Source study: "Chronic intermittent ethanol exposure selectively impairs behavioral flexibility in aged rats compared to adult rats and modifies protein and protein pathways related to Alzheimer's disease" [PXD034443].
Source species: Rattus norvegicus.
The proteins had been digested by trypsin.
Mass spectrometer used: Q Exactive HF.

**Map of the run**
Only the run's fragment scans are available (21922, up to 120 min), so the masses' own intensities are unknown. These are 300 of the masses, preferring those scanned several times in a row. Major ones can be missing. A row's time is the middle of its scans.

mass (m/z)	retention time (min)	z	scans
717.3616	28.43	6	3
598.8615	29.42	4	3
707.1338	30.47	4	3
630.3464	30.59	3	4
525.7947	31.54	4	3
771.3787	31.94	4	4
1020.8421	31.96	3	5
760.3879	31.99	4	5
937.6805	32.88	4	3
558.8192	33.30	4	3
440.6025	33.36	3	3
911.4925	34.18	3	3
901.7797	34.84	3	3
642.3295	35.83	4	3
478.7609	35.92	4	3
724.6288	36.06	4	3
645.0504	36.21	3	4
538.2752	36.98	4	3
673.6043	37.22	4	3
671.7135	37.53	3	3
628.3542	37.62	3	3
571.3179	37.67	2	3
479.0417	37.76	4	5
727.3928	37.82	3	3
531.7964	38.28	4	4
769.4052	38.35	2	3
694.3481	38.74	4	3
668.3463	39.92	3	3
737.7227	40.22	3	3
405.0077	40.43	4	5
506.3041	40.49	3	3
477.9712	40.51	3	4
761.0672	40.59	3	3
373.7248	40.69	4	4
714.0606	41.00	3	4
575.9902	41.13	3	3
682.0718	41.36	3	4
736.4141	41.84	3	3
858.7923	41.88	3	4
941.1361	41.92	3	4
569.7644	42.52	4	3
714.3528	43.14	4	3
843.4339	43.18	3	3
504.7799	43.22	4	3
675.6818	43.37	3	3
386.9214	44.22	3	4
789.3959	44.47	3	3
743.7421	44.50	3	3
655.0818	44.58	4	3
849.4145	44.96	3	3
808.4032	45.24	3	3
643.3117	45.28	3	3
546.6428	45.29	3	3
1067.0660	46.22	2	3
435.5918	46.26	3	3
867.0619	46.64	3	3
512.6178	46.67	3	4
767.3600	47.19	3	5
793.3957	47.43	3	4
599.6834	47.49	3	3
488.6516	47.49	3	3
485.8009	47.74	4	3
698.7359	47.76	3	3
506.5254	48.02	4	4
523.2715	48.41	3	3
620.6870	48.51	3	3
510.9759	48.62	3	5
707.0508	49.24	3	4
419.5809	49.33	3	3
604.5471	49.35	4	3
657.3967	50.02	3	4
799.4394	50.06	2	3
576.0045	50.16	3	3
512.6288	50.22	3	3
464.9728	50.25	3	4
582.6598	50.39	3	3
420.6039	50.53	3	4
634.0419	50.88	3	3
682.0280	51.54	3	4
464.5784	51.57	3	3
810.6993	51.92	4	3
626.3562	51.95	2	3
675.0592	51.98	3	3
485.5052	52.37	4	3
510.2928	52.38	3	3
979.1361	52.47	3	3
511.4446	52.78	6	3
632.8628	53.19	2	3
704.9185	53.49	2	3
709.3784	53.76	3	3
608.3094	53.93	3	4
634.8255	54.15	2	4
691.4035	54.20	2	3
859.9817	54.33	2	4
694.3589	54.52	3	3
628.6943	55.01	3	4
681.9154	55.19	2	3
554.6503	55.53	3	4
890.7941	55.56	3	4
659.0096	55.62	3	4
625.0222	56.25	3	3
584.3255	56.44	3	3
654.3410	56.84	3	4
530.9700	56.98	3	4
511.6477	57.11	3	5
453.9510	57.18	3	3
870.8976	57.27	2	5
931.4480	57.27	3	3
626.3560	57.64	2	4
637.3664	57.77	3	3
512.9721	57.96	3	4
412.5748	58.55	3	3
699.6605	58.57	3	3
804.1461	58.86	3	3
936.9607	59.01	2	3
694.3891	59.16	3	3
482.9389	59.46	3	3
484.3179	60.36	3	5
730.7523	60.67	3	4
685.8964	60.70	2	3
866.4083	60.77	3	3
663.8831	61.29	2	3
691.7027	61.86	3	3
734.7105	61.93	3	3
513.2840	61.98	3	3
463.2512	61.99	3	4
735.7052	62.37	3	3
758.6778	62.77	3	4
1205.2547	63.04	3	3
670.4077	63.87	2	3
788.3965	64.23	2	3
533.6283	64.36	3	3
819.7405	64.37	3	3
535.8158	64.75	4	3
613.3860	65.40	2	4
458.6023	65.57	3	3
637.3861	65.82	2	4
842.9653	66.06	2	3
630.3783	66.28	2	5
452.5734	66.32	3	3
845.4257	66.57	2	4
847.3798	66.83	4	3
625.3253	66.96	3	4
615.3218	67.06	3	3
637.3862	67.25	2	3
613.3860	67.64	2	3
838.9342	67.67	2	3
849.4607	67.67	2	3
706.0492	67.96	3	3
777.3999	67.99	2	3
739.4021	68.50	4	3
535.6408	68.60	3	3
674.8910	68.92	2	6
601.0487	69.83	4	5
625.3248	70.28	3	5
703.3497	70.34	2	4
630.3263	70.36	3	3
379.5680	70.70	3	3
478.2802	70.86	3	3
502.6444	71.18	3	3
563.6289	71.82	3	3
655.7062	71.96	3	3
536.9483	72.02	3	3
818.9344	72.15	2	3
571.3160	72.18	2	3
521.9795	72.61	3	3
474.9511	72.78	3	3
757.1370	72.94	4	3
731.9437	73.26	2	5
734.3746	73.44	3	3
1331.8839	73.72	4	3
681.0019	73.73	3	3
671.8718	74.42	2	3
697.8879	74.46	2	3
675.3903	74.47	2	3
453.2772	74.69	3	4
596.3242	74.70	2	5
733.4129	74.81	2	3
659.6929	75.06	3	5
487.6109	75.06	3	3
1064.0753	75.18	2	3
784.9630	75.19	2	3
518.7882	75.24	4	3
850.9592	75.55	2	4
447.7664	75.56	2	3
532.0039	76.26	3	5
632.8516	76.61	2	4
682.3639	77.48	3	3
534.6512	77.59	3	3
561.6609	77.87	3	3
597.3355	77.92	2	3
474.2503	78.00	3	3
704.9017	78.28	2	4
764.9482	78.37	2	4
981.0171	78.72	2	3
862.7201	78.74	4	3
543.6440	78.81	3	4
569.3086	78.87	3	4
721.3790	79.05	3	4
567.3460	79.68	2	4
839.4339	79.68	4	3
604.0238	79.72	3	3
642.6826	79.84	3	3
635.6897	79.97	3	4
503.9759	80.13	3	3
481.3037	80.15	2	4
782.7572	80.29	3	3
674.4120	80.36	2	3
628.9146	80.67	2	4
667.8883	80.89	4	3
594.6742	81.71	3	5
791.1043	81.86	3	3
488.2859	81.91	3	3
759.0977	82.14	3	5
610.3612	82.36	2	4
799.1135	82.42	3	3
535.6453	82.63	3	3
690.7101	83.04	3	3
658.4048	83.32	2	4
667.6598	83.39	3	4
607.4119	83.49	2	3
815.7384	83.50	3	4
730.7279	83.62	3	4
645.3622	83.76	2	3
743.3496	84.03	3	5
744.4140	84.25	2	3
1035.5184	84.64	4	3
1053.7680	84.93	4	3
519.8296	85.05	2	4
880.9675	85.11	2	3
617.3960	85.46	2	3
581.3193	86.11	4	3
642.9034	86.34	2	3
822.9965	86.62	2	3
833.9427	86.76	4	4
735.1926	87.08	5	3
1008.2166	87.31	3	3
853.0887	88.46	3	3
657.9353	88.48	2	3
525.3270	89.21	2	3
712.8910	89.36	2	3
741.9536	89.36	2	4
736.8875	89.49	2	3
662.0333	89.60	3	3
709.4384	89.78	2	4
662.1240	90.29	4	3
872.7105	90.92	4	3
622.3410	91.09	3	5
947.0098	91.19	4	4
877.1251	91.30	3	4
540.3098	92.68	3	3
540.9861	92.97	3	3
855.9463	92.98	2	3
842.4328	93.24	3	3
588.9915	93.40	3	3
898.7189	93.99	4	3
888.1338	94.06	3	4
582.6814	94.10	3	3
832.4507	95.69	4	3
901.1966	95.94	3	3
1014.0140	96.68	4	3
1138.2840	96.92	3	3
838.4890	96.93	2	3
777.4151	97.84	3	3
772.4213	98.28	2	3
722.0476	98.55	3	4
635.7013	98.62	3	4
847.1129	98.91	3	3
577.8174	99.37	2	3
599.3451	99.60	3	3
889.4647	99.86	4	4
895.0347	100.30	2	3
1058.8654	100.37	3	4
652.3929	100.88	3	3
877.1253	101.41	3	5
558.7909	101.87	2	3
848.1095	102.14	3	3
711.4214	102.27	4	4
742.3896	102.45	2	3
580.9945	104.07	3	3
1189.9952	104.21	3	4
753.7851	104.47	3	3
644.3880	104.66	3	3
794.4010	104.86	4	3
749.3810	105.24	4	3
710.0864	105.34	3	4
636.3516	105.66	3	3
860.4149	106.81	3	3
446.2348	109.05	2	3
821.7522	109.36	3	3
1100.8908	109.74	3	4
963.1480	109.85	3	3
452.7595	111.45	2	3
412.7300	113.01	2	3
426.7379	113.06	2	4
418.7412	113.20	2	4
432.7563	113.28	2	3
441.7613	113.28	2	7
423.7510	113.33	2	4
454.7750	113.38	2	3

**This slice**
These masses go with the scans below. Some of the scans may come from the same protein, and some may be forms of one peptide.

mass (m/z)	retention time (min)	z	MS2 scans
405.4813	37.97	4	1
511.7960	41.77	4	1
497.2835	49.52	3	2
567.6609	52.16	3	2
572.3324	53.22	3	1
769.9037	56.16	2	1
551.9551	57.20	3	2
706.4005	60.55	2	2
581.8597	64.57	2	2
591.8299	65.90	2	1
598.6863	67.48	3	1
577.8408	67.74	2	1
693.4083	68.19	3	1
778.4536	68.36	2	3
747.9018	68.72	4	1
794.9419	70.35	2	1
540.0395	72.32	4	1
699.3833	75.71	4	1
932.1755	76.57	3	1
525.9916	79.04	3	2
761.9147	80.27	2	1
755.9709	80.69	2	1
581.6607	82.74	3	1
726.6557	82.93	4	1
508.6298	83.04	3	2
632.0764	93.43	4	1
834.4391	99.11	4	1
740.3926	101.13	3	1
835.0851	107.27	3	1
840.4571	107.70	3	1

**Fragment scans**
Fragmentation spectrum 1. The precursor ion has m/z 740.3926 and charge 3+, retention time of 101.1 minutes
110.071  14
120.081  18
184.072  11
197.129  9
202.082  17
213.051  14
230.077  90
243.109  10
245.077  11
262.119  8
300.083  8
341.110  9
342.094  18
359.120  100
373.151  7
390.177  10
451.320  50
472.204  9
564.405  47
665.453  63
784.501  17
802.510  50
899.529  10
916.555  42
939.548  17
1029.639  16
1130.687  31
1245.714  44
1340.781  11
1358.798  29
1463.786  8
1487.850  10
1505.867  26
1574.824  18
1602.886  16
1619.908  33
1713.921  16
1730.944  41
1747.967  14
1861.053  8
Peak assignments: 451.320 = y1 +K[TMTpro], 564.405 = y2 +L, 665.453 = y3 +T, 802.510 = y4 +H, 916.555 = y5 +N, 1029.639 = y6 +L, 1130.687 = y7 +T, 1245.714 = y8 +D, 1358.798 = y9 +I, 1505.867 = y10 +F, 1619.908 = y11 +N, 1747.967 = y12 +Q, 1861.053 = y13 +I, 230.077 = b2 +ND, 359.120 = b3 +E, 472.204 = b4 +I, 784.501 = y4-H2O, 899.529 = y5-NH3, 1340.781 = y9-H2O, 1487.850 = y10-H2O, 1602.886 = y11-NH3, 1730.944 = y12-NH3, 213.051 = b2-NH3, 341.110 = b3-H2O, 342.094 = b3-NH3, 202.082 = a2, 243.109 = int(QN), 245.077 = int(DE), 262.119 = int(NF), 390.177 = int(QNF), 110.071 = imm(H), 120.081 = imm(F)
Best candidate: NDEIQNFIDTLNHTLK[TMTpro]
Probability correct: 99%
Protein: Fibronectin type III and SPRY domain containing 1-like (Fsd1l, A0A0G2JZ60)

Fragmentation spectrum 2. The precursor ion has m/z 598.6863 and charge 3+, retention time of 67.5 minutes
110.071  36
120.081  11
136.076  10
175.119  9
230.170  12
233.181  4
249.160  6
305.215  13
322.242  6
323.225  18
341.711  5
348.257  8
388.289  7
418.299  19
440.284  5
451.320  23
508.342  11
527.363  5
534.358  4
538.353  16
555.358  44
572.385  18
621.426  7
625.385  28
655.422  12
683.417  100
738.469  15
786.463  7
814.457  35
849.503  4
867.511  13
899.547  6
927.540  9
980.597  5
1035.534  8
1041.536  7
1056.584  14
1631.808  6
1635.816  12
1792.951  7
Peak assignments: 451.320 = y1 +K[TMTpro], 538.353 = y2 +S, 625.385 = y3 +S, 738.469 = y4 +L, 867.511 = y5 +E, 980.597 = y6 +I, 418.299 = b1 +[TMTpro]-L, 555.358 = b2 +H, 683.417 = b3 +Q, 814.457 = b4 +M, 927.540 = b5 +I, 1056.584 = b6 +E, 849.503 = y5-H2O, 527.363 = a2, 655.422 = a3, 786.463 = a4, 899.547 = a5, 110.071 = imm(H), 305.215 = whole tag
Best candidate: [TMTpro]-LHQMIELSSK[TMTpro]
Probability correct: 99%
Protein: Heat shock 70 kDa protein 12A (Hspa12a, A0A8I6A691)

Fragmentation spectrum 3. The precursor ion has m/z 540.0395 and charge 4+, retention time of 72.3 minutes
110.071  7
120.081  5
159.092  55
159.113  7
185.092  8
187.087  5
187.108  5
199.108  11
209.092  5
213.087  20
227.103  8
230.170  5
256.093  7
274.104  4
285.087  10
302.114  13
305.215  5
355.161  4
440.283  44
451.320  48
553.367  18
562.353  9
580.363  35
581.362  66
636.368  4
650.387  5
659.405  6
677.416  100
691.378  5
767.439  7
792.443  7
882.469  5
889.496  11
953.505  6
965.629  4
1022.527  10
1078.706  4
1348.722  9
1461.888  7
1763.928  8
Peak assignments: 451.320 = y1 +K[TMTpro], 580.363 = y2 +E, 677.416 = y3 +P, 792.443 = y4 +D, 889.496 = y5 +P, 581.362 = b2 +[TMTpro]-YL, 767.439 = b3 +W, 882.469 = b4 +D, 953.505 = b5 +A, 562.353 = y2-H2O, 659.405 = y3-H2O, 1022.527 = b6-H2O, 440.283 = a1, 553.367 = a2, 159.113 = int(SV-CO), 185.092 = int(PD-CO), 187.108 = int(SV), 199.108 = int(EP-CO), 209.092 = int(EP-H2O), 213.087 = int(PD), 227.103 = int(EP), 256.093 = int(DAS-H2O), 274.104 = int(DAS), 302.114 = int(WD), 159.092 = imm(W), 305.215 = whole tag
Best candidate: [TMTpro]-YLWDASVEPDPEK[TMTpro]
Probability correct: 99%
Protein: NADH dehydrogenase [ubiquinone] 1 beta subcomplex subunit 7 (Ndufb7, D3ZLT1)

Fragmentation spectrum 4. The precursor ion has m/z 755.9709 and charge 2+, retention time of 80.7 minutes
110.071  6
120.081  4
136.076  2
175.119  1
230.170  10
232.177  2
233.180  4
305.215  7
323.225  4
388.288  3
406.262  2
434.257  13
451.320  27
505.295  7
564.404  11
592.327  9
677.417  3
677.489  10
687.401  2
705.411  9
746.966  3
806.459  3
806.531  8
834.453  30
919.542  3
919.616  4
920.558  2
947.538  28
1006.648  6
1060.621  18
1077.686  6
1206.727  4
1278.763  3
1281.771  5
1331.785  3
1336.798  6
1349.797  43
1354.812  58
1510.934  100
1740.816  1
Peak assignments: 451.320 = y1 +K[TMTpro], 564.404 = y2 +I, 677.489 = y3 +L, 806.531 = y4 +E, 919.616 = y5 +L, 1006.648 = y6 +S, 1077.686 = y7 +A, 434.257 = b1 +[TMTpro]-E, 505.295 = b2 +A, 592.327 = b3 +S, 705.411 = b4 +L, 834.453 = b5 +E, 947.538 = b6 +L, 1060.621 = b7 +I, 687.401 = b4-H2O, 406.262 = a1, 677.417 = a4, 806.459 = a5, 919.542 = a6, 746.966 = precursor-H2O²⁺, 1510.934 = precursor, 305.215 = whole tag
Best candidate: [TMTpro]-EASLELIK[TMTpro]
Probability correct: 99%
Protein: TBC1 domain family member 14 (Tbc1d14, Q5CD77) (or a close relative)

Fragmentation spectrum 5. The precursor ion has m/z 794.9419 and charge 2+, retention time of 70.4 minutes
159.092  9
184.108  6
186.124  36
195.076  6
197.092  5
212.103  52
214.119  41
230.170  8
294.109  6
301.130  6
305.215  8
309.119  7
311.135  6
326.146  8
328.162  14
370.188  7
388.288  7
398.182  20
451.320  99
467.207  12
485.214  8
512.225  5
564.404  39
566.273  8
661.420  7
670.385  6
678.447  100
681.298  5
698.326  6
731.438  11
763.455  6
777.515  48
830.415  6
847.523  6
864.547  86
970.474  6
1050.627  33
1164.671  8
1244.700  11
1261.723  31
Peak assignments: 451.320 = y1 +K[TMTpro], 564.404 = y2 +I, 678.447 = y3 +N, 777.515 = y4 +V, 864.547 = y5 +S, 1050.627 = y6 +W, 1164.671 = y7 +N, 1261.723 = y8 +P, 214.119 = b2 +NV, 328.162 = b3 +N, 661.420 = y3-NH3, 847.523 = y5-NH3, 1244.700 = y8-NH3, 197.092 = b2-NH3, 311.135 = b3-NH3, 186.124 = a2, 184.108 = int(NP-CO), 212.103 = int(NP), 301.130 = int(NW), 326.146 = int(NPN), 398.182 = int(PNW), 485.214 = int(PNWS), 512.225 = int(NPNW), 698.326 = int(PNWSVN), 159.092 = imm(W), 305.215 = whole tag
Best candidate: NVNPNWSVNIK[TMTpro]
Probability correct: 99%
Protein: Serine/threonine-protein kinase DCLK2 (Dclk2, Q5MPA9)

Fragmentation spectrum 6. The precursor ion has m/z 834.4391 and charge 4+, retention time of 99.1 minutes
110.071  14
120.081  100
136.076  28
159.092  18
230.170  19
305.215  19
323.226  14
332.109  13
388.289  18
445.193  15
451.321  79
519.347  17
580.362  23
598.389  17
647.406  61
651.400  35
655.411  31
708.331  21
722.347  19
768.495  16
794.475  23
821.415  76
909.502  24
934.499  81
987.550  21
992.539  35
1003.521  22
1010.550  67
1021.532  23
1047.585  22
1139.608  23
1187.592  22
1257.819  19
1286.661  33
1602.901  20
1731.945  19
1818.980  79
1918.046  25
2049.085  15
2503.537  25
Peak assignments: 451.321 = y1 +K[TMTpro], 598.389 = y2 +F, 655.411 = y3 +G, 768.495 = y4 +L, 1257.819 = y6 +GK[TMTpro], 1602.901 = y9 +DDD, 1731.945 = y10 +E, 1818.980 = y11 +S, 1918.046 = y12 +V, 2049.085 = y13 +M, 519.347 = b2 +[TMTpro]-TL, 647.406 = b3 +Q, 794.475 = b4 +F, 909.502 = b5 +D, 1010.550 = b6 +T, 1286.661 = b8 +FE, 992.539 = b6-H2O, 1139.608 = b7-H2O, 332.109 = int(SED), 120.081 = imm(F), 305.215 = whole tag
Best candidate: [TMTpro]-TLQFDTFEMVSEDDDGK[TMTpro]LGFK[TMTpro]
Probability correct: 99%
Protein: Dual E2 ubiquitin-conjugating enzyme/E3 ubiquitin-protein ligase BIRC6 (Birc6, A0A0G2JZ53)

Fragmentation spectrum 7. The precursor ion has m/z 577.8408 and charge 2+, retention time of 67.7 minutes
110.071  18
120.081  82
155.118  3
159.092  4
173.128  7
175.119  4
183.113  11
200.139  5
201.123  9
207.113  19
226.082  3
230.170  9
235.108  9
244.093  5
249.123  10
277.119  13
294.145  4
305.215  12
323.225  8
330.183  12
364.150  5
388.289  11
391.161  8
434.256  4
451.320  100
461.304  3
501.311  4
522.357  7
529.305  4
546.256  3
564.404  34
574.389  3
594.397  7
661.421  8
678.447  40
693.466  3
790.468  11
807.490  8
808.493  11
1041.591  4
Peak assignments: 451.320 = y1 +K[TMTpro], 564.404 = y2 +L, 678.447 = y3 +N, 807.490 = y4 +E, 1041.591 = y6 +SF, 201.123 = b2 +IS, 661.421 = y3-NH3, 790.468 = y4-NH3, 183.113 = b2-H2O, 330.183 = b3-H2O, 173.128 = a2, 207.113 = int(SF-CO), 226.082 = int(EN-H2O), 235.108 = int(SF), 244.093 = int(EN), 249.123 = int(FE-CO), 277.119 = int(FE), 364.150 = int(SFE), 391.161 = int(FEN), 120.081 = imm(F), 305.215 = whole tag
Best candidate: ISFENLK[TMTpro]
Probability correct: 99%
Protein: Cullin-5 (Cul5, Q9JJ31)

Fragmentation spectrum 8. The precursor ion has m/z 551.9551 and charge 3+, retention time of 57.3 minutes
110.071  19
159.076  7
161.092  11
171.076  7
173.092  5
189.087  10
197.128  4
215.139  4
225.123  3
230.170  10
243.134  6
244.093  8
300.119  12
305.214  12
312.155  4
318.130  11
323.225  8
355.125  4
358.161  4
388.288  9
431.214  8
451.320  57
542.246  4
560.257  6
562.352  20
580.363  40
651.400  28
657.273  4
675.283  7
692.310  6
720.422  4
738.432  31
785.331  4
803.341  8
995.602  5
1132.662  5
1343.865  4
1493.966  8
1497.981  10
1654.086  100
Peak assignments: 451.320 = y1 +K[TMTpro], 580.363 = y2 +E, 651.400 = y3 +A, 738.432 = y4 +S, 189.087 = b2 +TS, 318.130 = b3 +E, 431.214 = b4 +L, 560.257 = b5 +E, 675.283 = b6 +D, 803.341 = b7 +Q, 562.352 = y2-H2O, 720.422 = y4-H2O, 171.076 = b2-H2O, 300.119 = b3-H2O, 542.246 = b5-H2O, 657.273 = b6-H2O, 785.331 = b7-H2O, 161.092 = a2, 159.076 = int(SA), 215.139 = int(EL-CO), 225.123 = int(EL-H2O), 243.134 = int(EL), 244.093 = int(DQ), 358.161 = int(LED), 305.214 = whole tag
Best candidate: TSELEDQLSAEK[TMTpro]
Probability correct: 99%
Protein: Cortactin-binding protein 2 (Cttnbp2, Q2IBD4)

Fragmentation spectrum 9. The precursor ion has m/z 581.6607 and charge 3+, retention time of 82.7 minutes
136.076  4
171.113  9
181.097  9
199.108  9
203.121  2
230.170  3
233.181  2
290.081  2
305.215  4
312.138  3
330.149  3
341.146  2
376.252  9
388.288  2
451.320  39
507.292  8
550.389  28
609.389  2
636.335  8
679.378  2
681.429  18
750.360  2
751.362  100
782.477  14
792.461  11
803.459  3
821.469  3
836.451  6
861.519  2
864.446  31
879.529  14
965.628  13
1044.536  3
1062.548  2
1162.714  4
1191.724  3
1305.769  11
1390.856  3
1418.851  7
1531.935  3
Peak assignments: 451.320 = y1 +K[TMTpro], 550.389 = y2 +V, 681.429 = y3 +M, 782.477 = y4 +T, 879.529 = y5 +P, 376.252 = b1 +[TMTpro]-A, 507.292 = b2 +M, 636.335 = b3 +E, 751.362 = b4 +D, 864.446 = b5 +I, 1062.548 = b7 +PT, 861.519 = y5-H2O, 1044.536 = b7-H2O, 836.451 = a5, 171.113 = int(PT-CO), 181.097 = int(PT-H2O), 199.108 = int(PT), 312.138 = int(PTM-H2O), 330.149 = int(PTM), 305.215 = whole tag
Best candidate: [TMTpro]-AMEDIPTMVK[TMTpro]
Probability correct: 99%
Protein: Urea transporter 1 (Slc14a1, A0A8I5ZWN6)

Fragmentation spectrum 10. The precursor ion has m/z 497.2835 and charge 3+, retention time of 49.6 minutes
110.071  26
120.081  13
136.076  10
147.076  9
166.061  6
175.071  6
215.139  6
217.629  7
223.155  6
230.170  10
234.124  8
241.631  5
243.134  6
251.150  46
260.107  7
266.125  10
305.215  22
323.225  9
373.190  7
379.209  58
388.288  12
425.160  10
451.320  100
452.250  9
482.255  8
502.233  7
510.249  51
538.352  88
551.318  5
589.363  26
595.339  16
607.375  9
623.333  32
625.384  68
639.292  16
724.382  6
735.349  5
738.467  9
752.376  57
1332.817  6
Against scan 2, this peptide measures about 304.21 Da lighter. The peaks in common include scan 2's y1, y2, y3 and y4. Shifted by that mass: that scan's b2 to 251.150, b3 to 379.209, b4 to 510.249, b5 to 623.333, b6 to 752.376.
Peak assignments: 451.320 = y1 +K[TMTpro], 538.352 = y2 +S, 625.384 = y3 +S, 738.467 = y4 +L, 251.150 = b2 +LH, 379.209 = b3 +Q, 510.249 = b4 +M, 623.333 = b5 +I, 752.376 = b6 +E, 607.375 = y3-H2O, 735.349 = b6-NH3, 223.155 = a2, 482.255 = a4, 595.339 = a5, 724.382 = a6, 147.076 = int(SS-CO), 175.071 = int(SS), 215.139 = int(IE-CO), 243.134 = int(IE), 260.107 = int(QM), 266.125 = int(HQ), 373.190 = int(QMI), 502.233 = int(QMIE), 110.071 = imm(H), 305.215 = whole tag
Best candidate: LHQMIELSSK[TMTpro]
Probability correct: 99%
Protein: Heat shock 70 kDa protein 12A (Hspa12a, A0A8I6A691)

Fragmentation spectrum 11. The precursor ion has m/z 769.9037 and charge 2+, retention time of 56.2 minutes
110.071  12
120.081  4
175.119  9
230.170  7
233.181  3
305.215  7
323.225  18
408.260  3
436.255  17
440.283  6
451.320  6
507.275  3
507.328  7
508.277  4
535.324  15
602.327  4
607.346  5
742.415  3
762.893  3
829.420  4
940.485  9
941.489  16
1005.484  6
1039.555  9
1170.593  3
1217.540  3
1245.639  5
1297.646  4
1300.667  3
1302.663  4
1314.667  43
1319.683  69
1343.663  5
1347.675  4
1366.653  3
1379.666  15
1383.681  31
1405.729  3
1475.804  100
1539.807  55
Peak assignments: 175.119 = y1 +R, 602.327 = y6, 436.255 = b1 +[TMTpro]-M, 535.324 = b2 +V, 940.485 = y10-CH4SO, 1039.555 = y11-CH4SO, 408.260 = a1, 507.328 = a2, 305.215 = whole tag
Best candidate: [TMTpro]-MVPTGM[Oxidation]GAGLER
Probability correct: 90%
Protein: Heterogeneous nuclear ribonucleoprotein M (Hnrnpm, Q62826)

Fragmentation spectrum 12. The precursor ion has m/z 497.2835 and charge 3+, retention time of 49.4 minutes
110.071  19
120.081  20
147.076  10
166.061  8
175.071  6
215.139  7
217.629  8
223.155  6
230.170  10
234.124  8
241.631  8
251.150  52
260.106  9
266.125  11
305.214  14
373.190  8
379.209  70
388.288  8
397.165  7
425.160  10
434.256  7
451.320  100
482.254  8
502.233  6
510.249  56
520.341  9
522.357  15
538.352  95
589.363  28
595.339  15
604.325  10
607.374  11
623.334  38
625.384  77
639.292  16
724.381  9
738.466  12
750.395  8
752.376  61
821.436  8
The same precursor as scan 10 and at about the same time. Shared peaks include scan 10's b3, b4, b5, b6, y1, y2, y3 and y4.
Peak assignments: 451.320 = y1 +K[TMTpro], 538.352 = y2 +S, 625.384 = y3 +S, 738.466 = y4 +L, 434.256 = y5²⁺ +E, 251.150 = b2 +LH, 379.209 = b3 +Q, 510.249 = b4 +M, 623.334 = b5 +I, 752.376 = b6 +E, 520.341 = y2-H2O, 607.374 = y3-H2O, 223.155 = a2, 482.254 = a4, 595.339 = a5, 724.381 = a6, 147.076 = int(SS-CO), 175.071 = int(SS), 260.106 = int(QM), 266.125 = int(HQ), 373.190 = int(QMI), 397.165 = int(HQM), 502.233 = int(QMIE), 110.071 = imm(H), 305.214 = whole tag
Best candidate: LHQMIELSSK[TMTpro]
Probability correct: 99%
Protein: Heat shock 70 kDa protein 12A (Hspa12a, A0A8I6A691)

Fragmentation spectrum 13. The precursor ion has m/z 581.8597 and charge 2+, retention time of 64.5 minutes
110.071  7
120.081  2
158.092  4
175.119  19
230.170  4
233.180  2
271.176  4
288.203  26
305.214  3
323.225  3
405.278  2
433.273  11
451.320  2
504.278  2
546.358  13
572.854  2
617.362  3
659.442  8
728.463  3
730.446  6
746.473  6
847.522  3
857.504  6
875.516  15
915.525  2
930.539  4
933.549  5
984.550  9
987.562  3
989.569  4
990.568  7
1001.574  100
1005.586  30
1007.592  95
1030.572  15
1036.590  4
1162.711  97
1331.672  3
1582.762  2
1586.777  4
Peak assignments: 175.119 = y1 +R, 288.203 = y2 +L, 504.278 = y4 +SE, 617.362 = y5 +I, 730.446 = y6 +I, 433.273 = b1 +[TMTpro]-Q, 546.358 = b2 +I, 659.442 = b3 +I, 746.473 = b4 +S, 875.516 = b5 +E, 158.092 = y1-NH3, 271.176 = y2-NH3, 728.463 = b4-H2O, 857.504 = b5-H2O, 405.278 = a1, 847.522 = a5, 572.854 = precursor-H2O²⁺, 1162.711 = precursor, 305.214 = whole tag
Best candidate: [TMTpro]-QIISELR
Probability correct: 50%
Competing matches: [TMTpro]-QLISEIR (50%)
Protein: 25-hydroxycholesterol 7-alpha-hydroxylase (Cyp7b1, Q63688)

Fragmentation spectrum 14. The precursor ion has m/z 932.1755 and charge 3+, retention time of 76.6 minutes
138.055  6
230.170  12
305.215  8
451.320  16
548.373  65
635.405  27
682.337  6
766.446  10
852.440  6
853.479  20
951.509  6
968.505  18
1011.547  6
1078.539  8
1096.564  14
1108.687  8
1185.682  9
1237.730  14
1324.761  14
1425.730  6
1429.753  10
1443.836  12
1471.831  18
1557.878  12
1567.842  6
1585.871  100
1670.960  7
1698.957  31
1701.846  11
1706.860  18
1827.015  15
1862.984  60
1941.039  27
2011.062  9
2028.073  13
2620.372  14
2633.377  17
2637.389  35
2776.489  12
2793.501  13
Peak assignments: 451.320 = y1 +K[TMTpro], 548.373 = y2 +P, 635.405 = y3 +S, 766.446 = y4 +M, 853.479 = y5 +S, 968.505 = y6 +N[Deamidated], 1096.564 = y7 +Q, 1108.687 = b4, 1237.730 = b5 +E, 1324.761 = b6 +S, 1471.831 = b7 +F, 1585.871 = b8 +N, 1698.957 = b9 +I, 1827.015 = b10 +Q, 2011.062 = b12-H2O, 1443.836 = a7, 1557.878 = a8, 1670.960 = a9, 305.215 = whole tag
Best candidate: [TMTpro]-LK[TMTpro]EEESFNIQN[Deamidated]SMSPK[TMTpro]
Probability correct: 99%
Protein: Chondroitin sulfate proteoglycan 5 (Cspg5, Q9ERQ6)

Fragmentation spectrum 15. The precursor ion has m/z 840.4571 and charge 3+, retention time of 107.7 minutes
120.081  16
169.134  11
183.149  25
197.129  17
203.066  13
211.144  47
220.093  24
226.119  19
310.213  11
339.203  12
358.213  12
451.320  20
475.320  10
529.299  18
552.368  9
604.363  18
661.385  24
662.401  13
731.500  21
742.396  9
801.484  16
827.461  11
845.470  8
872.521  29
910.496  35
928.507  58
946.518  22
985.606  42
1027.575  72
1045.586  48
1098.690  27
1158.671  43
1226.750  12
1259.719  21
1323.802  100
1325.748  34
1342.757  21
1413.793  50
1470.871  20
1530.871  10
Peak assignments: 220.093 = y2 +SN, 529.299 = y5 +PVI, 475.320 = b2 +[TMTpro]-AV, 604.363 = b3 +E, 661.385 = b4 +G, 845.470 = b6 +PS, 946.518 = b7 +T, 1045.586 = b8 +V, 1158.671 = b9 +L, 1259.719 = b10 +T, 1530.871 = b13 +TAV, 203.066 = y2-NH3, 827.461 = b6-H2O, 928.507 = b7-H2O, 1027.575 = b8-H2O, 1342.757 = b11-H2O, 1413.793 = b12-H2O, 169.134 = int(PV-CO), 183.149 = int(LP-CO), 197.129 = int(PV), 211.144 = int(LP), 310.213 = int(LPV)
Best candidate: [TMTpro]-AVEGPSTVLTTAVMTDLPVISN
Probability correct: 99%
Protein: Protein MON2 homolog (Mon2, D3ZCG3)

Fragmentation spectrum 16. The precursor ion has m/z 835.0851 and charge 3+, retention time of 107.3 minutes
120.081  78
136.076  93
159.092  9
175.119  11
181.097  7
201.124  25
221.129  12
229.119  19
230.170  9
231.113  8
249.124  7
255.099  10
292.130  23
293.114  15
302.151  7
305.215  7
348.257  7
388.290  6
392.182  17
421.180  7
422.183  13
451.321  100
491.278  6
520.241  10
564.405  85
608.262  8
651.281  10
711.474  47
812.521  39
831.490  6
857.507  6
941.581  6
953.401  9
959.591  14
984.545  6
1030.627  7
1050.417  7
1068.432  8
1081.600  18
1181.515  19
Peak assignments: 451.321 = y1 +K[TMTpro], 564.405 = y2 +L, 711.474 = y3 +F, 812.521 = y4 +T, 959.591 = y5 +F, 1030.627 = y6 +A, 229.119 = b2 +DL, 392.182 = b3 +Y, 520.241 = b4 +Q, 651.281 = b5 +M, 1068.432 = b9, 1181.515 = b10 +L, 941.581 = y5-H2O, 1050.417 = b9-H2O, 201.124 = a2, 221.129 = int(FT-CO), 231.113 = int(FT-H2O), 249.124 = int(FT), 292.130 = int(YQ), 293.114 = int(YE), 120.081 = imm(F), 136.076 = imm(Y), 305.215 = whole tag
Best candidate: DLYQMSDSQLYEAFTFLK[TMTpro]
Probability correct: 99%
Protein: Dihydropyrimidinase-related protein 1 (Crmp1, Q62950)

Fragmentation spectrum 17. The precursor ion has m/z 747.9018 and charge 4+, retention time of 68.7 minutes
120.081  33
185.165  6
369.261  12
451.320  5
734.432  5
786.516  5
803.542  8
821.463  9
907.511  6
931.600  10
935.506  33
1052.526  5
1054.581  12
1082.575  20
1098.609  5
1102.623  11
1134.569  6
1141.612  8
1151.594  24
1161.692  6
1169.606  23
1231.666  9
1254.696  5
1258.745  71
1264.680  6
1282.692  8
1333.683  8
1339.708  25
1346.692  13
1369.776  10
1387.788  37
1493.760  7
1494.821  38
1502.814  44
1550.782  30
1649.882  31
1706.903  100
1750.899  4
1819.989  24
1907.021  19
Peak assignments: 451.320 = y1 +K[TMTpro], 803.542 = y4 +PVR, 931.600 = y5 +Q, 1161.692 = y7 +TE, 1258.745 = y8 +P, 1387.788 = y9 +E, 1502.814 = y10 +D, 1649.882 = y11 +F, 1706.903 = y12 +G, 1819.989 = y13 +L, 1907.021 = y14 +S, 369.261 = b3 +VLR, 734.432 = b8, 821.463 = b9 +S, 935.506 = b10 +N, 1082.575 = b11 +F, 1169.606 = b12 +S, 1282.692 = b13 +L, 1339.708 = b14 +G, 786.516 = y4-NH3, 1369.776 = y9-H2O, 1151.594 = b12-H2O, 1264.680 = b13-H2O, 185.165 = a2, 907.511 = a10, 1054.581 = a11, 1141.612 = a12, 1254.696 = a13, 120.081 = imm(F)
Best candidate: VLRPPGGGSNFSLGFDEPTEQPVRK[TMTpro]
Probability correct: 99%
Protein: Jupiter microtubule associated homolog 1 (Jpt1, Q6AXU6)

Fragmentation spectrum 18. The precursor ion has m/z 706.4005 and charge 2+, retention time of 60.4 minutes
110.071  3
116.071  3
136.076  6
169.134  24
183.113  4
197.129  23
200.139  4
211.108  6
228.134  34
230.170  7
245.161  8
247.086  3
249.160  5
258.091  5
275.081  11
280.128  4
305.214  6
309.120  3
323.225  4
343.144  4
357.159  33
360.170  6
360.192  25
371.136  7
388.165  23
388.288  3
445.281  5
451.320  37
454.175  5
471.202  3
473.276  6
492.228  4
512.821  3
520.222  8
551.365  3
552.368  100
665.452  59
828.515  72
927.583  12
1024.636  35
Peak assignments: 451.320 = y1 +K[TMTpro], 552.368 = y2 +T, 665.452 = y3 +I, 828.515 = y4 +Y, 927.583 = y5 +V, 1024.636 = y6 +P, 512.821 = y6²⁺, 228.134 = b2 +IN, 388.165 = b3 +C[Carbamidomethyl], 211.108 = b2-NH3, 371.136 = b3-NH3, 200.139 = a2, 360.170 = a3, 169.134 = int(PV-CO), 197.129 = int(PV), 247.086 = int(NC[Carbamidomethyl]-CO), 258.091 = int(C[Carbamidomethyl]P), 275.081 = int(NC[Carbamidomethyl]), 357.159 = int(C[Carbamidomethyl]PV), 360.192 = int(PVY), 471.202 = int(NC[Carbamidomethyl]PV), 473.276 = int(PVYI), 520.222 = int(C[Carbamidomethyl]PVY), 136.076 = imm(Y), 305.214 = whole tag
Best candidate: INC[Carbamidomethyl]PVYITK[TMTpro]
Probability correct: 99%
Protein: Dihydropyrimidinase-related protein 1 (Crmp1, Q62950)

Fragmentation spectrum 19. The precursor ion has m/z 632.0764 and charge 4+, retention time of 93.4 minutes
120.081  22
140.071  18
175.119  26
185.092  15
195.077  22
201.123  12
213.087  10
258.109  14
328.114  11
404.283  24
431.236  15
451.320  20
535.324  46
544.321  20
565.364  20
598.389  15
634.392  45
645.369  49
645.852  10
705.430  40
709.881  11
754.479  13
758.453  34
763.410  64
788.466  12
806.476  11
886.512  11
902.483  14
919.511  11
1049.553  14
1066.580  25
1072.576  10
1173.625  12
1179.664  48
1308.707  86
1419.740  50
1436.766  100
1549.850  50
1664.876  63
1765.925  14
Peak assignments: 175.119 = y1 +R, 431.236 = y3 +QQ, 544.321 = y4 +L, 645.369 = y5 +T, 758.453 = y6 +L, 886.512 = y7 +Q, 1072.576 = y9 +DA, 404.283 = b1 +[TMTpro]-V, 535.324 = b2 +M, 634.392 = b3 +V, 705.430 = b4 +A, 806.476 = b5 +T, 788.466 = b5-H2O, 1173.625 = b8-H2O
Best candidate: [TMTpro]-VMVATQQEMMDAQLTLQQR
Probability correct: 99%
Protein: NADH dehydrogenase [ubiquinone] 1 beta subcomplex subunit 7 (Ndufb7, D3ZLT1)

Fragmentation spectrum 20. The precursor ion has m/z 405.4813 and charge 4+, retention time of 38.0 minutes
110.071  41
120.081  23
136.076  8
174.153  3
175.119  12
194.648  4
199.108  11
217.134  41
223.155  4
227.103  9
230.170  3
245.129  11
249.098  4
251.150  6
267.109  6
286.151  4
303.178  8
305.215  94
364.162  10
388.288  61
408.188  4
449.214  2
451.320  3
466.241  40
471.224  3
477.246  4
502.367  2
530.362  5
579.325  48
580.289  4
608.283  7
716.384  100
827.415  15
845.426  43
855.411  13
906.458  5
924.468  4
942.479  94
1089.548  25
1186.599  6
Peak assignments: 175.119 = y1 +R, 303.178 = y2 +Q, 466.241 = y3 +Y, 579.325 = y4 +L, 716.384 = y5 +H, 845.426 = y6 +E, 942.479 = y7 +P, 1089.548 = y8 +F, 1186.599 = y9 +P, 530.362 = b2 +[TMTpro]-KP, 286.151 = y2-NH3, 449.214 = y3-NH3, 827.415 = y6-H2O, 924.468 = y7-H2O, 502.367 = a2, 199.108 = int(PE-CO), 217.134 = int(PF-CO), 223.155 = int(HL-CO), 227.103 = int(PE), 245.129 = int(PF), 249.098 = int(EH-H2O), 251.150 = int(HL), 267.109 = int(EH), 364.162 = int(PEH), 471.224 = int(PFPE), 477.246 = int(PEHL), 608.283 = int(PFPEH), 110.071 = imm(H), 120.081 = imm(F), 136.076 = imm(Y), 305.215 = whole tag
Best candidate: [TMTpro]-KPFPEHLYQR
Probability correct: 85%
Competing matches: K[TMTpro]PFPEHLYQR (10%)
Protein: Dihydropyrimidinase-related protein 1 (Crmp1, Q62950)

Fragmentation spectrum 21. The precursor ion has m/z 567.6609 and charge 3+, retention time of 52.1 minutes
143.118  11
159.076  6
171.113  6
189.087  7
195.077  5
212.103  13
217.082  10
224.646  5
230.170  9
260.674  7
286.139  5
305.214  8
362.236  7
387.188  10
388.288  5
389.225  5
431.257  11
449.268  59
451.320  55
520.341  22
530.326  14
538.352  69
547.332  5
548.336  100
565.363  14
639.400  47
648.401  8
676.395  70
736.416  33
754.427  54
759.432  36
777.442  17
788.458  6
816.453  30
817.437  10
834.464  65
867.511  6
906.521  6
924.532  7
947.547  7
Peak assignments: 451.320 = y1 +K[TMTpro], 538.352 = y2 +S, 639.400 = y3 +T, 754.427 = y4 +D, 867.511 = y5 +L, 924.532 = y6 +G, 362.236 = b1 +[TMTpro]-G, 449.268 = b2 +S, 548.336 = b3 +V, 676.395 = b4 +Q, 777.442 = b5 +T, 834.464 = b6 +G, 947.547 = b7 +L, 260.674 = y2-H2O²⁺, 736.416 = y4-H2O, 906.521 = y6-H2O, 431.257 = b2-H2O, 530.326 = b3-H2O, 759.432 = b5-H2O, 816.453 = b6-H2O, 817.437 = b6-NH3, 520.341 = a3, 648.401 = a4, 143.118 = int(GL-CO), 159.076 = int(TG), 171.113 = int(GL), 189.087 = int(TS), 217.082 = int(DT), 286.139 = int(GLD), 387.188 = int(TGLD), 305.214 = whole tag
Best candidate: [TMTpro]-GSVQTGLDTSK[TMTpro]
Probability correct: 99%
Protein: Perilipin 4 (Plin4, M0R7S5)

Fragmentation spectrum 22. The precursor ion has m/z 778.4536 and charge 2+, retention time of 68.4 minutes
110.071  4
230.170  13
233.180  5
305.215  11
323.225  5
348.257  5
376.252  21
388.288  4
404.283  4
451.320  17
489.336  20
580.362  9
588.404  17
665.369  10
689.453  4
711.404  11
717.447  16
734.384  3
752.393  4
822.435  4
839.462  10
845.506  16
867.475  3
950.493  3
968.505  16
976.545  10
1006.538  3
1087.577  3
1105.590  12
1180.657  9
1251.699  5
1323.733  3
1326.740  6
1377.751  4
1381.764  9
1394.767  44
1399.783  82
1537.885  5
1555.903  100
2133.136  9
Peak assignments: 451.320 = y1 +K[TMTpro], 580.362 = y2 +E, 711.404 = y3 +M, 839.462 = y4 +Q, 968.505 = y5 +E, 1180.657 = y7 +LV, 376.252 = b1 +[TMTpro]-A, 489.336 = b2 +L, 588.404 = b3 +V, 717.447 = b4 +E, 845.506 = b5 +Q, 976.545 = b6 +M, 1105.590 = b7 +E, 822.435 = y4-NH3, 950.493 = y5-H2O, 1087.577 = b7-H2O, 348.257 = a1, 689.453 = a4, 1555.903 = precursor, 305.215 = whole tag
Best candidate: [TMTpro]-ALVEQMEK[TMTpro]
Probability correct: 99%
Protein: Dual E2 ubiquitin-conjugating enzyme/E3 ubiquitin-protein ligase BIRC6 (Birc6, A0A0G2JZ53)

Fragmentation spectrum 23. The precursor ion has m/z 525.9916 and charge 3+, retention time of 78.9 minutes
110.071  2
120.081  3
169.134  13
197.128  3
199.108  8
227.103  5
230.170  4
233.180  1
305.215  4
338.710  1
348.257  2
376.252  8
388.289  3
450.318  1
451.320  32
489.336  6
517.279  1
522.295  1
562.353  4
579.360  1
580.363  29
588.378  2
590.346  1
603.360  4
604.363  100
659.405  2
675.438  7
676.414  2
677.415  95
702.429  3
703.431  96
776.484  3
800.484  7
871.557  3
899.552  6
Peak assignments: 451.320 = y1 +K[TMTpro], 580.363 = y2 +E, 677.415 = y3 +P, 776.484 = y4 +V, 376.252 = b1 +[TMTpro]-A, 489.336 = b2 +L, 604.363 = b3 +D, 703.431 = b4 +V, 800.484 = b5 +P, 899.552 = b6 +V, 562.353 = y2-H2O, 659.405 = y3-H2O, 348.257 = a1, 675.438 = a4, 871.557 = a6, 169.134 = int(VP-CO), 197.128 = int(VP), 199.108 = int(PE-CO), 227.103 = int(PE), 305.215 = whole tag
Best candidate: [TMTpro]-ALDVPVPEK[TMTpro]
Probability correct: 99%
Protein: Fibronectin type III and SPRY domain containing 1-like (Fsd1l, A0A0G2JZ60)

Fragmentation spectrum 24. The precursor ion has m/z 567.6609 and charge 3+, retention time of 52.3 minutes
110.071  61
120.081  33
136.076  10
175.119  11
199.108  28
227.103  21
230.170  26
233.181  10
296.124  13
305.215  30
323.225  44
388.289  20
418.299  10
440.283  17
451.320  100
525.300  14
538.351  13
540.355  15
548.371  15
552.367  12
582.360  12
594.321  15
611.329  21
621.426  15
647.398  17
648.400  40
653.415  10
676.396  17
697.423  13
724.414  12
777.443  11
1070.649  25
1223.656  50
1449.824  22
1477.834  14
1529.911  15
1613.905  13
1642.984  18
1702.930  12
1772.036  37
Same precursor as scan 21 and at about the same time. Recurring here: that scan's b4, b5, y1 and y2.
Peak assignments: 451.320 = y1 +K[TMTpro], 538.351 = y2 +S, 676.396 = b4, 777.443 = b5 +T, 648.400 = a4, 305.215 = whole tag
Best candidate: [TMTpro]-GSVQTGLDTSK[TMTpro]
Probability correct: 90%
Protein: Perilipin 4 (Plin4, M0R7S5)

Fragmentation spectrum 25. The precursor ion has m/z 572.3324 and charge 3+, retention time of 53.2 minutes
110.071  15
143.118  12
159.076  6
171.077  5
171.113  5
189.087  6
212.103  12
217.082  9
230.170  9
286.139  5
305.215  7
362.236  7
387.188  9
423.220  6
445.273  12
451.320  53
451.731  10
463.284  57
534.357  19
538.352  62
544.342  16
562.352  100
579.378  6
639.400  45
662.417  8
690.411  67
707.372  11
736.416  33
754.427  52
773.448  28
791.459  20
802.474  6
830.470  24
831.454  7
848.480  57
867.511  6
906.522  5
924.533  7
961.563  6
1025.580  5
Peak assignments: 451.320 = y1 +K[TMTpro], 538.352 = y2 +S, 639.400 = y3 +T, 754.427 = y4 +D, 867.511 = y5 +L, 924.533 = y6 +G, 1025.580 = y7 +T, 362.236 = b1 +[TMTpro]-G, 463.284 = b2 +T, 562.352 = b3 +V, 690.411 = b4 +Q, 791.459 = b5 +T, 848.480 = b6 +G, 961.563 = b7 +L, 736.416 = y4-H2O, 906.522 = y6-H2O, 445.273 = b2-H2O, 544.342 = b3-H2O, 773.448 = b5-H2O, 830.470 = b6-H2O, 831.454 = b6-NH3, 534.357 = a3, 662.417 = a4, 143.118 = int(GL-CO), 159.076 = int(TG), 171.077 = int(TS-H2O), 171.113 = int(GL), 189.087 = int(TS), 217.082 = int(DT), 286.139 = int(GLD), 387.188 = int(TGLD), 305.215 = whole tag
Best candidate: [TMTpro]-GTVQTGLDTSK[TMTpro]
Probability correct: 99%
Protein: Perilipin 4 (Plin4, M0R7S5)

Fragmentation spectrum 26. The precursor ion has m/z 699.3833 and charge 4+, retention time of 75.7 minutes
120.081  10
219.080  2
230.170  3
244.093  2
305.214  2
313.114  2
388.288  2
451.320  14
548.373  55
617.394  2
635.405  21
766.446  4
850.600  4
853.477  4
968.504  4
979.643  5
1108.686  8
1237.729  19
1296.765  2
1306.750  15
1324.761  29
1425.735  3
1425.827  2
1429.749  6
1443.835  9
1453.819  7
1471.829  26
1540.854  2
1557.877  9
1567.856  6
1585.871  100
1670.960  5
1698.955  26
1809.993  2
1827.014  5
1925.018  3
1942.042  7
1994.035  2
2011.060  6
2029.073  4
The same neutral mass as scan 14, in a different charge state. Shared peaks include that scan's b9, b10, y1, y2, y3, y4, y5 and y6.
Peak assignments: 451.320 = y1 +K[TMTpro], 548.373 = y2 +P, 635.405 = y3 +S, 766.446 = y4 +M, 853.477 = y5 +S, 968.504 = y6 +N[Deamidated], 850.600 = b2 +[TMTpro]-LK[TMTpro], 979.643 = b3 +E, 1108.686 = b4 +E, 1237.729 = b5 +E, 1324.761 = b6 +S, 1471.829 = b7 +F, 1585.871 = b8 +N, 1698.955 = b9 +I, 1827.014 = b10 +Q, 1942.042 = b11 +N[Deamidated], 2029.073 = b12 +S, 617.394 = y3-H2O, 1306.750 = b6-H2O, 1453.819 = b7-H2O, 1567.856 = b8-H2O, 1809.993 = b10-NH3, 1925.018 = b11-NH3, 2011.060 = b12-H2O, 1296.765 = a6, 1443.835 = a7, 1557.877 = a8, 1670.960 = a9, 219.080 = int(SM), 244.093 = int(QN[Deamidated]), 120.081 = imm(F), 305.214 = whole tag
Best candidate: [TMTpro]-LK[TMTpro]EEESFNIQN[Deamidated]SMSPK[TMTpro]
Probability correct: 99%
Protein: Chondroitin sulfate proteoglycan 5 (Cspg5, Q9ERQ6)

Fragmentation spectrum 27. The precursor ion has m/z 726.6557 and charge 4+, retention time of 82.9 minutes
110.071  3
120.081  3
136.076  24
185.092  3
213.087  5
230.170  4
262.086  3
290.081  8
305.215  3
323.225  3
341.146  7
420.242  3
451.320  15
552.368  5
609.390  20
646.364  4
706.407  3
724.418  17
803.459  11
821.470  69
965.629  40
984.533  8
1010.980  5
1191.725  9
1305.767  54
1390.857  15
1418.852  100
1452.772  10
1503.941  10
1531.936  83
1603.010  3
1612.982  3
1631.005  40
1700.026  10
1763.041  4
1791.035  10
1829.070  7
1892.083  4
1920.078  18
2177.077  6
Peak assignments: 451.320 = y1 +K[TMTpro], 552.368 = y2 +T, 609.390 = y3 +G, 724.418 = y4 +D, 821.470 = y5 +P, 984.533 = y6 +Y, 420.242 = b1 +[TMTpro]-D, 965.629 = b3 +IK[TMTpro], 1191.725 = b5 +PE, 1305.767 = b6 +N, 1418.852 = b7 +L, 1531.936 = b8 +L, 1631.005 = b9 +V, 1791.035 = b10 +C[Carbamidomethyl], 1920.078 = b11 +E, 706.407 = y4-H2O, 803.459 = y5-H2O, 1612.982 = b9-H2O, 1390.857 = a7, 1503.941 = a8, 1603.010 = a9, 1763.041 = a10, 1892.083 = a11, 185.092 = int(PD-CO), 213.087 = int(PD), 262.086 = int(C[Carbamidomethyl]E-CO), 290.081 = int(C[Carbamidomethyl]E), 341.146 = int(PEN), 136.076 = imm(Y), 305.215 = whole tag
Best candidate: [TMTpro]-DIK[TMTpro]PENLLVC[Carbamidomethyl]EYPDGTK[TMTpro]
Probability correct: 99%
Protein: Serine/threonine-protein kinase DCLK2 (Dclk2, Q5MPA9)

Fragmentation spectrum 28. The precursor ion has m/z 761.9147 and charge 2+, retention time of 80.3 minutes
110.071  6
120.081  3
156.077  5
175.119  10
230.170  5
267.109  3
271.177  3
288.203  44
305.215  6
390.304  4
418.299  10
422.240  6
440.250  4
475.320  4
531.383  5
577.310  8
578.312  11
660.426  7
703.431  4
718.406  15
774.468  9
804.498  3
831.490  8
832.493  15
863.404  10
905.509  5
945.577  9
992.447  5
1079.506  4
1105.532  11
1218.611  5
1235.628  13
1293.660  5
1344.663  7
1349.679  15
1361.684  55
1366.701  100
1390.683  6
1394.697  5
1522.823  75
Peak assignments: 175.119 = y1 +R, 288.203 = y2 +L, 863.404 = y7, 992.447 = y8 +E, 1105.532 = y9 +L, 418.299 = b1 +[TMTpro]-L, 531.383 = b2 +L, 660.426 = b3 +E, 774.468 = b4 +N, 905.509 = b5 +M, 1235.628 = b8 +QSD, 271.177 = y2-NH3, 1218.611 = b8-NH3, 390.304 = a1, 1522.823 = precursor, 305.215 = whole tag
Best candidate: [TMTpro]-LLENMQSDLR
Probability correct: 99%
Protein: Protein MON2 homolog (Mon2, D3ZCG3)

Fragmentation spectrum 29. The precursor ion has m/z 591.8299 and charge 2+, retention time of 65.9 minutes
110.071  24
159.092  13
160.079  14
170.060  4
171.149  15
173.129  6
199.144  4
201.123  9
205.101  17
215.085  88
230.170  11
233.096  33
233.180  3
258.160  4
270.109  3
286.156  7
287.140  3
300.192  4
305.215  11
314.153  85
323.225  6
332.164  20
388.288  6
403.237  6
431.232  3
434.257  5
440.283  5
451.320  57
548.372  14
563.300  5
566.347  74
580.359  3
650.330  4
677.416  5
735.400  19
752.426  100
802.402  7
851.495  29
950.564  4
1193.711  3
Peak assignments: 451.320 = y1 +K[TMTpro], 566.347 = y2 +D, 752.426 = y3 +W, 851.495 = y4 +V, 950.564 = y5 +V, 233.096 = b2 +MT, 332.164 = b3 +V, 431.232 = b4 +V, 735.400 = y3-NH3, 215.085 = b2-H2O, 314.153 = b3-H2O, 205.101 = a2, 403.237 = a4, 171.149 = int(VV-CO), 173.129 = int(TV-CO), 199.144 = int(VV), 201.123 = int(TV), 258.160 = int(VW-CO), 286.156 = int(VW), 300.192 = int(TVV), 159.092 = imm(W), 305.215 = whole tag
Best candidate: MTVVWDK[TMTpro]
Probability correct: 99%
Protein: Dihydropyrimidinase-related protein 1 (Crmp1, Q62950)

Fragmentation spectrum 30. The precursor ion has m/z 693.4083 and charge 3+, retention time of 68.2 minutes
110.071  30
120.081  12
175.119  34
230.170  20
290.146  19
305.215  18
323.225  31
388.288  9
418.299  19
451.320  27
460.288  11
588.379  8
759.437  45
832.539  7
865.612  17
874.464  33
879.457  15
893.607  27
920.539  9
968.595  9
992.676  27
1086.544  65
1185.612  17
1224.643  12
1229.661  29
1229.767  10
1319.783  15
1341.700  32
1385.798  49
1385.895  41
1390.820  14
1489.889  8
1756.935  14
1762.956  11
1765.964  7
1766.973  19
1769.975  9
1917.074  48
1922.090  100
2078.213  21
Peak assignments: 175.119 = y1 +R, 460.288 = y4 +TLA, 759.437 = y7 +AVE, 874.464 = y8 +D, 1086.544 = y10 +PD, 1185.612 = y11 +V, 1341.700 = y13 +GV, 893.607 = b3 +[TMTpro]-K[TMTpro]GV, 992.676 = b4 +V, 1319.783 = b7 +PDD, 1390.820 = b8 +A, 1489.889 = b9 +V, 865.612 = a3, 2078.213 = precursor, 305.215 = whole tag
Best candidate: [TMTpro]-K[TMTpro]GVVPDDAVETLAR
Probability correct: 99%
Protein: Calpastatin (Cast, P27321)

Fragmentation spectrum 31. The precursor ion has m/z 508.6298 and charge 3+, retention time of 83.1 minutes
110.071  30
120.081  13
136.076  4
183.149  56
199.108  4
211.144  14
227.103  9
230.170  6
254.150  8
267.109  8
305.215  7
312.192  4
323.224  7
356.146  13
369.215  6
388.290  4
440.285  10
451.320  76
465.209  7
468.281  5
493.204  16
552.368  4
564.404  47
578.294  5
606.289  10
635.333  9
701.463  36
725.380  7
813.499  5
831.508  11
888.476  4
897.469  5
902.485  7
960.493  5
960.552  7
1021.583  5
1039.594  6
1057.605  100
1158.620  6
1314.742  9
Peak assignments: 451.320 = y1 +K[TMTpro], 564.404 = y2 +L, 701.463 = y3 +H, 960.493 = b5, 110.071 = imm(H), 305.215 = whole tag
Best candidate: [TMTpro]-ELM[Oxidation]EHLK[TMTpro]
Probability correct: 90%
Protein: Coiled-coil domain-containing protein 184 (Ccdc184, Q4V8F1)

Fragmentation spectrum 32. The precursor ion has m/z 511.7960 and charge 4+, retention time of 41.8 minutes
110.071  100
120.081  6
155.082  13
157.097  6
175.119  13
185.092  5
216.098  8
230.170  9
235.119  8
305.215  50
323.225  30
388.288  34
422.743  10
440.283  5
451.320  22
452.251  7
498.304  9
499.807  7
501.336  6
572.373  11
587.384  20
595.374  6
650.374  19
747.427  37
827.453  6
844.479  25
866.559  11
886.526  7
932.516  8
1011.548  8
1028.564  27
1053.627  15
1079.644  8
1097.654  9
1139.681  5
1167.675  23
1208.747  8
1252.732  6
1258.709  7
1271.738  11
Peak assignments: 175.119 = y1 +R, 650.374 = y5, 747.427 = y6 +P, 844.479 = y7 +P, 422.743 = y7²⁺, 1028.564 = y9 +PS, 587.384 = b3 +K[TMTpro]PG, 827.453 = y7-NH3, 155.082 = int(PG), 157.097 = int(PS-CO), 185.092 = int(PS), 216.098 = int(SQ), 235.119 = int(PH), 110.071 = imm(H), 305.215 = whole tag
Best candidate: K[TMTpro]PGLSQTPSPPHPQLR
Probability correct: 60%
Competing matches: [TMTpro]-KPGLSQTPSPPHPQLR (30%)
Protein: Cortactin-binding protein 2 (Cttnbp2, Q2IBD4)

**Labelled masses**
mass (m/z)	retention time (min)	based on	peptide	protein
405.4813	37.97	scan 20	[TMTpro]-KPFPEHLYQR (site uncertain)	Crmp1
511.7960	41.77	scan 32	K[TMTpro]PGLSQTPSPPHPQLR (site uncertain)	Cttnbp2
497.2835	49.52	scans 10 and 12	LHQMIELSSK[TMTpro]	Hspa12a
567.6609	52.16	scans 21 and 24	[TMTpro]-GSVQTGLDTSK[TMTpro]	Plin4
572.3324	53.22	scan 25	[TMTpro]-GTVQTGLDTSK[TMTpro]	Plin4
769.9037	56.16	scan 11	[TMTpro]-MVPTGM[Oxidation]GAGLER	Hnrnpm
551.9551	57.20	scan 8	TSELEDQLSAEK[TMTpro]	Cttnbp2
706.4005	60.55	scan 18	INC[Carbamidomethyl]PVYITK[TMTpro]	Crmp1
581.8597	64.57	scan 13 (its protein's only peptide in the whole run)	[TMTpro]-QIISELR (I or L uncertain)	Cyp7b1 (rests on one peptide)
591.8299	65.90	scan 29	MTVVWDK[TMTpro]	Crmp1
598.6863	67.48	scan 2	[TMTpro]-LHQMIELSSK[TMTpro]	Hspa12a
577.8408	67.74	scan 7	ISFENLK[TMTpro]	Cul5
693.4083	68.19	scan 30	[TMTpro]-K[TMTpro]GVVPDDAVETLAR	Cast
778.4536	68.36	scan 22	[TMTpro]-ALVEQMEK[TMTpro]	Birc6
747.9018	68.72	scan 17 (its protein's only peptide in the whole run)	VLRPPGGGSNFSLGFDEPTEQPVRK[TMTpro]	Jpt1 (rests on one peptide)
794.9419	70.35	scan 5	NVNPNWSVNIK[TMTpro]	Dclk2
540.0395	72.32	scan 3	[TMTpro]-YLWDASVEPDPEK[TMTpro]	Ndufb7
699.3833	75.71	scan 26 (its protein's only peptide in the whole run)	[TMTpro]-LK[TMTpro]EEESFNIQN[Deamidated]SMSPK[TMTpro]	Cspg5 (rests on one peptide)
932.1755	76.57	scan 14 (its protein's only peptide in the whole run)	[TMTpro]-LK[TMTpro]EEESFNIQN[Deamidated]SMSPK[TMTpro]	Cspg5 (rests on one peptide)
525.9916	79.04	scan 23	[TMTpro]-ALDVPVPEK[TMTpro]	Fsd1l
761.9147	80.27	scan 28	[TMTpro]-LLENMQSDLR	Mon2
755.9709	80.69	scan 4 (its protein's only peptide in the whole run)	[TMTpro]-EASLELIK[TMTpro]	Tbc1d14 (or a close relative) (rests on one peptide)
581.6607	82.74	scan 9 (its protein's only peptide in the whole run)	[TMTpro]-AMEDIPTMVK[TMTpro]	Slc14a1 (rests on one peptide)
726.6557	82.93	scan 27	[TMTpro]-DIK[TMTpro]PENLLVC[Carbamidomethyl]EYPDGTK[TMTpro]	Dclk2
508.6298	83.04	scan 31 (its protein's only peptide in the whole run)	[TMTpro]-ELM[Oxidation]EHLK[TMTpro]	Ccdc184 (rests on one peptide)
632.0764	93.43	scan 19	[TMTpro]-VMVATQQEMMDAQLTLQQR	Ndufb7
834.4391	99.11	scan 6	[TMTpro]-TLQFDTFEMVSEDDDGK[TMTpro]LGFK[TMTpro]	Birc6
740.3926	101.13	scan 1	NDEIQNFIDTLNHTLK[TMTpro]	Fsd1l
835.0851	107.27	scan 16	DLYQMSDSQLYEAFTFLK[TMTpro]	Crmp1
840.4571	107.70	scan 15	[TMTpro]-AVEGPSTVLTTAVMTDLPVISN	Mon2

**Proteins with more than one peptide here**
- Scans 1 and 23: 2 peptides of Fibronectin type III and SPRY domain containing 1-like (Fsd1l, A0A0G2JZ60). These scans cover residues 19-34 and 421-429 of its 508 residues.
- Scans 3 and 19: 2 peptides of NADH dehydrogenase [ubiquinone] 1 beta subcomplex subunit 7 (Ndufb7, D3ZLT1). These scans cover residues 9-21 and 38-56 of its 137 residues.
- Scans 5 and 27: 2 peptides of Serine/threonine-protein kinase DCLK2 (Dclk2, Q5MPA9). These scans cover residues 160-170 and 530-546 of its 767 residues.
- Scans 6 and 22: 2 peptides of Dual E2 ubiquitin-conjugating enzyme/E3 ubiquitin-protein ligase BIRC6 (Birc6, A0A0G2JZ53). These scans cover residues 2341-2348 and 4626-4646 of its 4949 residues.
- Scans 8 and 32: 2 peptides of Cortactin-binding protein 2 (Cttnbp2, Q2IBD4). These scans cover residues 205-216 and 546-561 of its 1649 residues.
- Scans 15 and 28: 2 peptides of Protein MON2 homolog (Mon2, D3ZCG3). These scans cover residues 13-22 and 724-745 of its 1715 residues.
- Scans 16, 18, 20 and 29: 4 peptides of Dihydropyrimidinase-related protein 1 (Crmp1, Q62950). These scans cover residues 172-189, 246-254, 362-368 and 472-481 of its 572 residues.
- Scans 21, 24 and 25: 2 peptides of Perilipin 4 (Plin4, M0R7S5). These scans cover residues 179-189 and 278-288 of its 1490 residues.